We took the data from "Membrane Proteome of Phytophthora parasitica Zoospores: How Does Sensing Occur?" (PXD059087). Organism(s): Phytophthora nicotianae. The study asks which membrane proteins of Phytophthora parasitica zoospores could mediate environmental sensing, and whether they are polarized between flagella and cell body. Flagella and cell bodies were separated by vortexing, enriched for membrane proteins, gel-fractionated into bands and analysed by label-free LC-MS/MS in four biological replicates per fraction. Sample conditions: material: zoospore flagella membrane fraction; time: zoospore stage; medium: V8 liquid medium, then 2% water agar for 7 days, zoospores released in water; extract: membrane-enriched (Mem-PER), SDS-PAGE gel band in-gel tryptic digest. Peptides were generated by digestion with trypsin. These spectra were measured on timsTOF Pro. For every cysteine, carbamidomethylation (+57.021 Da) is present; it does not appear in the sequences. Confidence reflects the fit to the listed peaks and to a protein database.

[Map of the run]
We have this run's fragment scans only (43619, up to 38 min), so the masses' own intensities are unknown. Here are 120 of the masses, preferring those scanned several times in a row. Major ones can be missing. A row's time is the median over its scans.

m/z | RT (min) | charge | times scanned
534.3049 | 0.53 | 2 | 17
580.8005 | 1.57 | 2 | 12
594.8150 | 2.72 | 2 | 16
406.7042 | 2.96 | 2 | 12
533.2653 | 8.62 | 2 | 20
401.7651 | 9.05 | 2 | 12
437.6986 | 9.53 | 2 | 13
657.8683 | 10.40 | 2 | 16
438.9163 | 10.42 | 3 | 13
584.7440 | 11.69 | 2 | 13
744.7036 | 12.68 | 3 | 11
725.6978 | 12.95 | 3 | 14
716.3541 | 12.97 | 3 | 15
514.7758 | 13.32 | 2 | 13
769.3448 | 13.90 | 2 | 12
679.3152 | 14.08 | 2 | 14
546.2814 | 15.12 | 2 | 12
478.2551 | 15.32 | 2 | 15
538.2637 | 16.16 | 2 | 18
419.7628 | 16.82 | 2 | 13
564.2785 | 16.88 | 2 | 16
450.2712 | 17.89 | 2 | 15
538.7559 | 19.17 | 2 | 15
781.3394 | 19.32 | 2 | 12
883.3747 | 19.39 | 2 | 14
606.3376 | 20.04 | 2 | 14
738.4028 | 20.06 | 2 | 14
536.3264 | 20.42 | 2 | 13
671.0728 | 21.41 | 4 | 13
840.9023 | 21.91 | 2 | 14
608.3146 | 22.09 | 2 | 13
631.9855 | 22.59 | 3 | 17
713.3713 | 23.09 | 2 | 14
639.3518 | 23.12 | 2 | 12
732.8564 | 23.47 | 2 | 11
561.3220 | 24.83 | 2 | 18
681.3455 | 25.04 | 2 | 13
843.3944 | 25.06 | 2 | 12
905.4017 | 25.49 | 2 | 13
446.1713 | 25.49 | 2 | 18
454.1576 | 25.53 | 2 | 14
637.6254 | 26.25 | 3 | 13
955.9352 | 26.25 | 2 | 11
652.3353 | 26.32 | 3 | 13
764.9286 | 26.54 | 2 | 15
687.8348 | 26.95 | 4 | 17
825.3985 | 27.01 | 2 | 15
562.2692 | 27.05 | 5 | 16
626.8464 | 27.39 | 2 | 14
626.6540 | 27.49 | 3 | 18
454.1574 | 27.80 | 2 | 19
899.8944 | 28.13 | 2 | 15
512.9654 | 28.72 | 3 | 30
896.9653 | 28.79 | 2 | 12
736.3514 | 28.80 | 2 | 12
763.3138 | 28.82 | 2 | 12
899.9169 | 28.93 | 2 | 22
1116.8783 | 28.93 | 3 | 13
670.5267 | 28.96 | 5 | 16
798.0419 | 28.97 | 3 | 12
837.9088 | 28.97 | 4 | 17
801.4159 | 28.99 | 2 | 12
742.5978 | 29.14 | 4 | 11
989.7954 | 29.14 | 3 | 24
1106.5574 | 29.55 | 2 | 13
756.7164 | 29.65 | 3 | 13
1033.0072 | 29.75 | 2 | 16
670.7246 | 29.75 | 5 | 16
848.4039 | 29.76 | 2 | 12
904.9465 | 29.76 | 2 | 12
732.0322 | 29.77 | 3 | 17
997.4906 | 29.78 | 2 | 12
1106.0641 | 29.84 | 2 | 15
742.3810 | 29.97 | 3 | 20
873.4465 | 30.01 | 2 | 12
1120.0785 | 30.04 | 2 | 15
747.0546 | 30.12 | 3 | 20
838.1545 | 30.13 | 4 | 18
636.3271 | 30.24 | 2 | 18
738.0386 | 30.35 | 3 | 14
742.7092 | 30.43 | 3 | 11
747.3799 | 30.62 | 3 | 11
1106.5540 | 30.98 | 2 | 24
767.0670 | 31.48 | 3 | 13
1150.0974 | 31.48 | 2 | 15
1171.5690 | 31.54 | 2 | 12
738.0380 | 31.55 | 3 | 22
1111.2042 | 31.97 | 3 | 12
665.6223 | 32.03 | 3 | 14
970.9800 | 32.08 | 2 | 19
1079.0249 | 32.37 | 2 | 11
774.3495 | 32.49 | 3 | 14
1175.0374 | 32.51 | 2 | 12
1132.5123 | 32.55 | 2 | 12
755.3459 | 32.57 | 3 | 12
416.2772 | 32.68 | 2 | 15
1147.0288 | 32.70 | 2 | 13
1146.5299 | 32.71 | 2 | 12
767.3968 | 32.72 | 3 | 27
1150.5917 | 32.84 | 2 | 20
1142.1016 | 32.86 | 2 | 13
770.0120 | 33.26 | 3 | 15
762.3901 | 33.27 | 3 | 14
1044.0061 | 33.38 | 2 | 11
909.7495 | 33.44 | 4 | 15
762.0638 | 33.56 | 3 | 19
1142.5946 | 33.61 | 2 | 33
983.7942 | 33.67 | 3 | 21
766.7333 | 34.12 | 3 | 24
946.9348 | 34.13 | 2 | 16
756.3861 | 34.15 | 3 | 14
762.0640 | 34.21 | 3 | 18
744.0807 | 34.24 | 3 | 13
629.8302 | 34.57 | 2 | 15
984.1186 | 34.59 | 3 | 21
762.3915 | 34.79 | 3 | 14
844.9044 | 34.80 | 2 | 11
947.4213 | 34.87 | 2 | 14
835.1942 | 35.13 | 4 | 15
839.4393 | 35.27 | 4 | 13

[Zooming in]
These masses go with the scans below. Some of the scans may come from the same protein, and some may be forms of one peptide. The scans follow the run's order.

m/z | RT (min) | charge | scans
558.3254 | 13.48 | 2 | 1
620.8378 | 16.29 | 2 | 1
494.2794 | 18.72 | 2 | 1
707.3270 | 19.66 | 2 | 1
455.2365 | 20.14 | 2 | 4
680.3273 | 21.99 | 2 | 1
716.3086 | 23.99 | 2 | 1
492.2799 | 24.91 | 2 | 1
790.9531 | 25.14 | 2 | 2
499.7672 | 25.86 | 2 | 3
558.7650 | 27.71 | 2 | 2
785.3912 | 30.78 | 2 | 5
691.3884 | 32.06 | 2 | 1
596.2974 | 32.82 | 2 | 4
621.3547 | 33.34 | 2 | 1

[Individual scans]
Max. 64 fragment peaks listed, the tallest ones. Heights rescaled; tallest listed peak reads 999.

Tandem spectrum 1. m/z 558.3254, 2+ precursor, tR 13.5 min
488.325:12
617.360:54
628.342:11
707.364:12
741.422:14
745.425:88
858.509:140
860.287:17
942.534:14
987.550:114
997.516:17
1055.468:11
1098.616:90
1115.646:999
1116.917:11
What each peak is:
* 488.325 = y4
* 617.360 = y5
* 628.342 = b5
* 741.422 = b6
* 745.425 = y6
* 858.509 = y7
* 987.550 = y8
* 1115.646 = p
Possible identities:
1. KELQEIISR, 99%
From: V-type proton ATPase subunit a (AM588_10008966, W2HWQ2)

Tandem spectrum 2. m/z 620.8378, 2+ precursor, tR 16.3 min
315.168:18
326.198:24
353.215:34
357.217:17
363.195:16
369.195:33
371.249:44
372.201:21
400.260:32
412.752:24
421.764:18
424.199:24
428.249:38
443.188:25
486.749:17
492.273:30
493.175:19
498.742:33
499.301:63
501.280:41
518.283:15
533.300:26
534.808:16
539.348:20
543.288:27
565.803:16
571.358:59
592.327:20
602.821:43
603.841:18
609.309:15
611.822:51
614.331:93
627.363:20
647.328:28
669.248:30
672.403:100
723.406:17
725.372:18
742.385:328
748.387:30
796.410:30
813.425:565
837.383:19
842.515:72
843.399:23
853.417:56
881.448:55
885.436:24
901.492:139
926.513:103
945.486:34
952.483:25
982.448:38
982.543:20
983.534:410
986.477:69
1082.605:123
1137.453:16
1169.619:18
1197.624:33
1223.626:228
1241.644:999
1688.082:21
What each peak is:
* 315.168 = b4
* 357.217 = internal-SVGL
* 371.249 = y3
* 400.260 = a5
* 428.249 = b5
* 443.188 = internal-AQNE
* 492.273 = y9(2+)
* 533.300 = y10-NH3(2+)
* 614.331 = y5
* 725.372 = y6-NH3
* 742.385 = y6
* 796.410 = y7-NH3
* 813.425 = y7
* 853.417 = b9-NH3
* 926.513 = y8
* 952.483 = b10-NH3
* 983.534 = y9
* 1082.605 = y10
* 1169.619 = y11
Possible identities:
1. ASVGLAQNEVPR, 99%
From: Lateral signaling target protein 2 (AM587_10003934, W2I6D7)

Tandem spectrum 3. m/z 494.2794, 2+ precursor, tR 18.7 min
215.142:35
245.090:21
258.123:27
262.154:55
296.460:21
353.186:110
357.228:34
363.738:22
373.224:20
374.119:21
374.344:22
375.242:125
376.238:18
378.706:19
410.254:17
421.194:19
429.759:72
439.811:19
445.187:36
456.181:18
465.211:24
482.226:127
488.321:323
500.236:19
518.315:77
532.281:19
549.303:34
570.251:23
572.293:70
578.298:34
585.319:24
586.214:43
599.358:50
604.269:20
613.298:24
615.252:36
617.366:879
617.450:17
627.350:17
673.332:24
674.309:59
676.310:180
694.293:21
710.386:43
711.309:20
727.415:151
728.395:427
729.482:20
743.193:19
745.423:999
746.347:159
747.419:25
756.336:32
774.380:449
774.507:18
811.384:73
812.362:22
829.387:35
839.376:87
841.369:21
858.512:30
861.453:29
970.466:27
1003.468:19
Against scan 1, this peptide measures about 128.09 Da lighter. Shared peaks include scan 1's y4, y5, y6 and y7.
What each peak is:
* 215.142 = a2
* 262.154 = y2
* 353.186 = b3-H2O
* 357.228 = y3-H2O
* 375.242 = y3
* 429.759 = y7(2+)
* 482.226 = b4-H2O
* 488.321 = y4
* 500.236 = b4
* 599.358 = y5-H2O
* 617.366 = y5
* 727.415 = y6-H2O
* 728.395 = y6-NH3
* 745.423 = y6
* 858.512 = y7
Possible identities:
1. ELQEIISR, 99%
From: V-type proton ATPase subunit a (AM588_10008966, W2HWQ2)

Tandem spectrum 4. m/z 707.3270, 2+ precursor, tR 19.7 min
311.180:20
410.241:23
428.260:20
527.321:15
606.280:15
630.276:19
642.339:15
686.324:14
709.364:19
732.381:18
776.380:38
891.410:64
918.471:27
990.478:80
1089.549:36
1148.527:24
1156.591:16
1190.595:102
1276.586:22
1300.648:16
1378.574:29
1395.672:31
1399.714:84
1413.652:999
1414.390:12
What each peak is:
* 630.276 = y10-NH3(2+)
* 732.381 = y6
* 918.471 = y7
* 1148.527 = y9
* 1276.586 = y10
Possible identities:
1. HQDDWVLDTER, 90%
From: Lateral signaling target protein 2 (AM587_10003934, W2I6D7)

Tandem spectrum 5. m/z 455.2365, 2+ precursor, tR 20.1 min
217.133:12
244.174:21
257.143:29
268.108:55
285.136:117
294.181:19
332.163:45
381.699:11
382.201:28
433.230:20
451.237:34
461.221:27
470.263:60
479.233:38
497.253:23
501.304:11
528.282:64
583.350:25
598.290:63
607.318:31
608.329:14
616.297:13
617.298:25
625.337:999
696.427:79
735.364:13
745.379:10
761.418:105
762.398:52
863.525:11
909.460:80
What each peak is:
* 257.143 = a2
* 285.136 = b2
* 294.181 = y2
* 332.163 = internal-PFS
* 381.699 = y6(2+)
* 479.233 = internal-PFSF
* 528.282 = y4
* 607.318 = y5-H2O
* 616.297 = b5
* 625.337 = y5
* 745.379 = y6-NH3
* 762.398 = y6
* 909.460 = p
Possible identities:
1. FHPFSFK, 90%
From: V-type proton ATPase subunit a (AM588_10008966, W2HWQ2)

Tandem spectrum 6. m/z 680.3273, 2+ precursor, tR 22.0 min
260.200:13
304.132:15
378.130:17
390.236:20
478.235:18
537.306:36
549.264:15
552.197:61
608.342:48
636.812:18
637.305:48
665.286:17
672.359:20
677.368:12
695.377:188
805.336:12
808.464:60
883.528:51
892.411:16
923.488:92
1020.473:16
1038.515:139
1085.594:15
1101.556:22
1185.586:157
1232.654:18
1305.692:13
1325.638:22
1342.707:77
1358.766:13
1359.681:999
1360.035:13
What each peak is:
* 304.132 = b3-H2O
* 378.130 = internal-FDD
* 390.236 = y3
* 537.306 = y4
* 552.197 = b5
* 608.342 = y5
* 636.812 = y11(2+)
* 665.286 = b6
* 677.368 = y6-H2O
* 695.377 = y6
* 805.336 = b8-H2O
* 808.464 = y7
* 923.488 = y8
* 1038.515 = y9
* 1185.586 = y10
Possible identities:
1. SSFDDISAFKDK, 99%
From: Ras protein 1 (AM587_10017092, W2MSC6)

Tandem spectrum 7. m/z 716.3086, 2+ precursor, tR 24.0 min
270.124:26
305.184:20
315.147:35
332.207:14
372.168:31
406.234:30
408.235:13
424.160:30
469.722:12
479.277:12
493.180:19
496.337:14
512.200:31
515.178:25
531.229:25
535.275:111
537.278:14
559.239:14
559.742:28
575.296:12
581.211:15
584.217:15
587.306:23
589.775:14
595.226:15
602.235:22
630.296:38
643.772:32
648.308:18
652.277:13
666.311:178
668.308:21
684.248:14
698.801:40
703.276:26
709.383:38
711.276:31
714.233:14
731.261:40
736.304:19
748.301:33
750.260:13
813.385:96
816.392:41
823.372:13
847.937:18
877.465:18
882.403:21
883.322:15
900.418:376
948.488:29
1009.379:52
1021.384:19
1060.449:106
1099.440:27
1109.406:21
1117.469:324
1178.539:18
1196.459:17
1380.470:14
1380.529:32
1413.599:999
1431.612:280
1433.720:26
What each peak is:
* 305.184 = y3
* 315.147 = b2
* 372.168 = b3
* 406.234 = y4
* 515.178 = b4-NH3
* 535.275 = y5
* 559.239 = y10(2+)
* 643.772 = y11-NH3(2+)
* 648.308 = y6-H2O
* 652.277 = y11(2+)
* 666.311 = y6
* 813.385 = y7
* 882.403 = y8-H2O
* 900.418 = y8
* 1060.449 = y9
* 1117.469 = y10
* 1196.459 = b10-H2O
* 1431.612 = p
Possible identities:
1. QWGCSFMETSAK, 99%
From: Ras protein 1 (AM587_10017092, W2MSC6)

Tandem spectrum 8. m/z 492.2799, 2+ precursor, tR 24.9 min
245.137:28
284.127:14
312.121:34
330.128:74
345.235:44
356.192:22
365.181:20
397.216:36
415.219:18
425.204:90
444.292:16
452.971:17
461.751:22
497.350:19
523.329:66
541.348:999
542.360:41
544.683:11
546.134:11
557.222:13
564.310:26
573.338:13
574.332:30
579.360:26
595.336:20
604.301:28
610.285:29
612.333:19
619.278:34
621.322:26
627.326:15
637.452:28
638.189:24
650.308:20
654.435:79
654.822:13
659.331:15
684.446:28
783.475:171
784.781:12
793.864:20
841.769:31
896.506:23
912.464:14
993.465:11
What each peak is:
* 312.121 = b3-H2O
* 330.128 = b3
* 425.204 = b4-H2O
* 444.292 = y4
* 541.348 = y5
* 621.322 = b6-H2O
* 654.435 = y6
* 783.475 = y7
Possible identities:
1. EAELPVIGR, 99%
From: Lateral signaling target protein 2 (AM587_10003934, W2I6D7)

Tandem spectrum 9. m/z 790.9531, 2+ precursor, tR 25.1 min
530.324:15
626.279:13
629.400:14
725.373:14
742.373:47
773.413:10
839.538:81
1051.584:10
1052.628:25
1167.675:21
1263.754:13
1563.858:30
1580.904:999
What each peak is:
* 530.324 = y5
* 626.279 = b6-NH3
* 629.400 = y6
* 742.373 = b7
* 839.538 = y8
* 1051.584 = b10
* 1167.675 = y11
* 1263.754 = b12
* 1580.904 = p
Possible identities:
1. AKDVDNVPIVLVGNK, 90%
From: Ras protein 1 (AM587_10017092, W2MSC6)

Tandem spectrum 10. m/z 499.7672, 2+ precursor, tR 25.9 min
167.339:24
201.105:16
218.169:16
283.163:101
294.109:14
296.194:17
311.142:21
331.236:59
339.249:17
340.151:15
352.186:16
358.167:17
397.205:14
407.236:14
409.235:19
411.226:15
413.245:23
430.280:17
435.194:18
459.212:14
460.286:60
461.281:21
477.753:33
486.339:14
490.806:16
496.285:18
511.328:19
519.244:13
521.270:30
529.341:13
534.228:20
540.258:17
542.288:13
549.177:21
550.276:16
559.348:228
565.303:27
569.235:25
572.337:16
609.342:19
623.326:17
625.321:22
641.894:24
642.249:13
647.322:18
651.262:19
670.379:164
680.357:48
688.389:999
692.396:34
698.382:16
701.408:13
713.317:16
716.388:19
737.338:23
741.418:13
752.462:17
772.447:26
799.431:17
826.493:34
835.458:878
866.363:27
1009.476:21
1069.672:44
What each peak is:
* 311.142 = b2
* 331.236 = y3
* 409.235 = y7-H2O(2+)
* 413.245 = internal-VELA
* 460.286 = y4
* 559.348 = y5
* 670.379 = y6-H2O
* 688.389 = y6
* 835.458 = y7
Possible identities:
1. YFEVELAK, 95%
From: V-type proton ATPase subunit a (AM588_10008966, W2HWQ2)

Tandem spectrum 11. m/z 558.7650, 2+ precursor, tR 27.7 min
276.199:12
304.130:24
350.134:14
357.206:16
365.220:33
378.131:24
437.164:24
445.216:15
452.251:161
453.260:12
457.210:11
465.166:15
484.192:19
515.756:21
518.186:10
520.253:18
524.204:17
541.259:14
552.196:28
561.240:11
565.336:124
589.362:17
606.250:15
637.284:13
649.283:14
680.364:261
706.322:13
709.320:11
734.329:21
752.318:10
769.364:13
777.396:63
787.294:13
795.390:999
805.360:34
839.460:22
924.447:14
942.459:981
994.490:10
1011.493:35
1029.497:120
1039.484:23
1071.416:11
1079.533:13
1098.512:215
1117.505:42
Against scan 6, the neutral mass is about 243.12 Da lighter. Shared peaks include scan 6's b5. Moved by the same mass: that scan's y5 to 365.220 (y3 here), y6 to 452.251 (y4 here), y7 to 565.336 (y5 here), y8 to 680.364 (y6 here), y9 to 795.390 (y7 here).
What each peak is:
* 304.130 = b3-H2O
* 350.134 = internal-SFD
* 365.220 = y3
* 378.131 = internal-FDD
* 437.164 = b4
* 452.251 = y4
* 465.166 = internal-SFDD
* 524.204 = a5
* 552.196 = b5
* 565.336 = y5
* 680.364 = y6
* 752.318 = b7
* 795.390 = y7
* 924.447 = y8-H2O
* 942.459 = y8
* 1029.497 = y9
Possible identities:
1. SSFDDISAFK, 99%
From: Ras protein 1 (AM587_10017092, W2MSC6)

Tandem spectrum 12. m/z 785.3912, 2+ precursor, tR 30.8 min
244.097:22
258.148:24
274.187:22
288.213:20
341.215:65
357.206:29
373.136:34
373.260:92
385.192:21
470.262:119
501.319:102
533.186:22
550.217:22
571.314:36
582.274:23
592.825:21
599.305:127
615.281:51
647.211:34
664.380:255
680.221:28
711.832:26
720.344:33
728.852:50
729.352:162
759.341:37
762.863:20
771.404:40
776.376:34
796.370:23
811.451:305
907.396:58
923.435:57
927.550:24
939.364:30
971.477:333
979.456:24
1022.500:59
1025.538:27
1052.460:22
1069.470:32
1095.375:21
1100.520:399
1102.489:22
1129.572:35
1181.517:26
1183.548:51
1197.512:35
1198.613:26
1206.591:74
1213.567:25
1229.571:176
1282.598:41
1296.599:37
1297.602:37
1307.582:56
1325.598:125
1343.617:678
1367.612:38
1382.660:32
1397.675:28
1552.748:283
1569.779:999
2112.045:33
What each peak is:
* 274.187 = y2
* 341.215 = b3
* 373.136 = internal-NEE
* 373.260 = y3
* 470.262 = b4
* 501.319 = y4
* 571.314 = a5
* 582.274 = b5-NH3
* 599.305 = b5
* 615.281 = y9(2+)
* 664.380 = y5
* 720.344 = y11-NH3(2+)
* 728.852 = y11(2+)
* 759.341 = b6
* 776.376 = p-H2O(2+)
* 811.451 = y6
* 971.477 = y7
* 1052.460 = b8-NH3
* 1069.470 = b8
* 1100.520 = y8
* 1197.512 = b9
* 1229.571 = y9
* 1296.599 = b10
* 1297.602 = b10 iso1
* 1325.598 = y10-H2O
* 1343.617 = y10
* 1569.779 = p
Possible identities:
1. ILNEECFYQVVR, 99%
From: Ras protein 1 (AM587_10017092, W2MSC6)

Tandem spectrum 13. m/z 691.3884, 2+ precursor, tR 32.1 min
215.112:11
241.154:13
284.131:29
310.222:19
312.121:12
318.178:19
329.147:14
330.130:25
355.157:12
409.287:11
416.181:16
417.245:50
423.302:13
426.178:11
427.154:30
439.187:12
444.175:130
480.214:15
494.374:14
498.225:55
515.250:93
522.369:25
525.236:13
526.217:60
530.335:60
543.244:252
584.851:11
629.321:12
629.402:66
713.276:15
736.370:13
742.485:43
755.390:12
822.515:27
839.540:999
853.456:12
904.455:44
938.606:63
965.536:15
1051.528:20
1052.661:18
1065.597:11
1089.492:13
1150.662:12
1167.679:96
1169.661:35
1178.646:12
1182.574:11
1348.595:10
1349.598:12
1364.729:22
Against scan 9, this peptide measures about 199.13 Da lighter. The peaks in common include that scan's y5, y6, y8 and y11. Moved by the same mass: that scan's b7 to 543.244 (b5 here).
What each peak is:
* 312.121 = b3-H2O
* 318.178 = y3
* 329.147 = internal-VDN
* 330.130 = b3
* 416.181 = a4
* 417.245 = y4
* 423.302 = internal-PIVL
* 427.154 = b4-NH3
* 444.175 = b4
* 515.250 = a5
* 522.369 = internal-PIVLV
* 525.236 = b5-H2O
* 526.217 = b5-NH3
* 530.335 = y5
* 543.244 = b5
* 629.402 = y6
* 742.485 = y7
* 822.515 = y8-NH3
* 839.540 = y8
* 938.606 = y9
* 965.536 = b9
* 1052.661 = y10
* 1150.662 = y11-NH3
* 1167.679 = y11
Possible identities:
1. DVDNVPIVLVGNK, 99%
From: Ras protein 1 (AM587_10017092, W2MSC6)

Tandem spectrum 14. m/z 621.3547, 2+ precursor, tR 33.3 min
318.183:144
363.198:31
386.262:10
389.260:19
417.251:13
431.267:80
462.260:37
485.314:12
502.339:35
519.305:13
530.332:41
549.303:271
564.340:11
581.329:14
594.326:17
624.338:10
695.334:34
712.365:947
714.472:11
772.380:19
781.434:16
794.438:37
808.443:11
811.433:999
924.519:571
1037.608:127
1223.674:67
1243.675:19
What each peak is:
* 318.183 = b3
* 363.198 = y3
* 431.267 = b4
* 502.339 = a5
* 519.305 = y9(2+)
* 530.332 = b5
* 549.303 = y5
* 695.334 = y6-NH3
* 712.365 = y6
* 811.433 = y7
* 924.519 = y8
* 1037.608 = y9
Possible identities:
1. GFLLVYSVTSR, 99%
From: Ras protein 1 (AM587_10017092, W2MSC6)

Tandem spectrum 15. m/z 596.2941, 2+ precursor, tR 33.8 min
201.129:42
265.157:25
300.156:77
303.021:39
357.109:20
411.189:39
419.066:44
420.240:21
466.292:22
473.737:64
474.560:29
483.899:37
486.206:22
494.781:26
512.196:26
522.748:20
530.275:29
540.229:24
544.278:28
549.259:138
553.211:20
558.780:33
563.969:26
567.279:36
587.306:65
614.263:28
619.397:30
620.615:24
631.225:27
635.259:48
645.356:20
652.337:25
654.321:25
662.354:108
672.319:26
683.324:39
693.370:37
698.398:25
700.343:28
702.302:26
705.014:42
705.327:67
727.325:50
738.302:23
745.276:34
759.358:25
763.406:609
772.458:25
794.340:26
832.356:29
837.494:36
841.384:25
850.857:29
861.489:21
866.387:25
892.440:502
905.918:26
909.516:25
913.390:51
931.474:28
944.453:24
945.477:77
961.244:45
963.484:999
What each peak is:
* 300.156 = b3
* 411.189 = b4-H2O
* 473.737 = y8-NH3(2+)
* 530.275 = y9-NH3(2+)
* 549.259 = y4
* 662.354 = y5
* 763.406 = y6
* 841.384 = b8-H2O
* 892.440 = y7
* 945.477 = y8-H2O
* 963.484 = y8
Possible identities:
1. DLAETLESWK, 90%
From: V-type proton ATPase subunit a (AM588_10008966, W2HWQ2)

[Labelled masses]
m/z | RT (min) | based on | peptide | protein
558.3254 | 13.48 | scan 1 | KELQEIISR | V-type proton ATPase subunit a (W2HWQ2)
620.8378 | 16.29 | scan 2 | ASVGLAQNEVPR | Lateral signaling target protein 2 (W2I6D7)
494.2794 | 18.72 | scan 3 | ELQEIISR | V-type proton ATPase subunit a (W2HWQ2)
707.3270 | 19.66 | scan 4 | HQDDWVLDTER | Lateral signaling target protein 2 (W2I6D7)
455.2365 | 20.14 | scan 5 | FHPFSFK | V-type proton ATPase subunit a (W2HWQ2)
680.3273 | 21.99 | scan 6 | SSFDDISAFKDK | Ras protein 1 (W2MSC6)
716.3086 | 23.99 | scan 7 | QWGCSFMETSAK | Ras protein 1 (W2MSC6)
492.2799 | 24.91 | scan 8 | EAELPVIGR | Lateral signaling target protein 2 (W2I6D7)
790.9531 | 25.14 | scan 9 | AKDVDNVPIVLVGNK | Ras protein 1 (W2MSC6)
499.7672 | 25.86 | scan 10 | YFEVELAK | V-type proton ATPase subunit a (W2HWQ2)
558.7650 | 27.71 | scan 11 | SSFDDISAFK | Ras protein 1 (W2MSC6)
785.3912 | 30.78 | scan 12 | ILNEECFYQVVR | Ras protein 1 (W2MSC6)
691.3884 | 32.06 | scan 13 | DVDNVPIVLVGNK | Ras protein 1 (W2MSC6)
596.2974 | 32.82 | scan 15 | DLAETLESWK | V-type proton ATPase subunit a (W2HWQ2)
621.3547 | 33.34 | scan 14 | GFLLVYSVTSR | Ras protein 1 (W2MSC6)

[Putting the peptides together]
- Scans 1, 3, 5, 10 and 15: 5 peptides of V-type proton ATPase subunit a (AM588_10008966, W2HWQ2). These scans cover residues 66-73, 138-146, 311-320 and 854-860 of its 869 residues.
- Scans 2, 4 and 8: 3 peptides of Lateral signaling target protein 2 (AM587_10003934, W2I6D7). These scans cover residues 25-35, 70-78 and 220-231 of its 446 residues.
- Scans 6, 7, 9, 11, 12, 13 and 14: 7 peptides of Ras protein 1 (AM587_10017092, W2MSC6). These scans cover residues 80-102, 106-120, 140-151 and 154-165 of its 196 residues.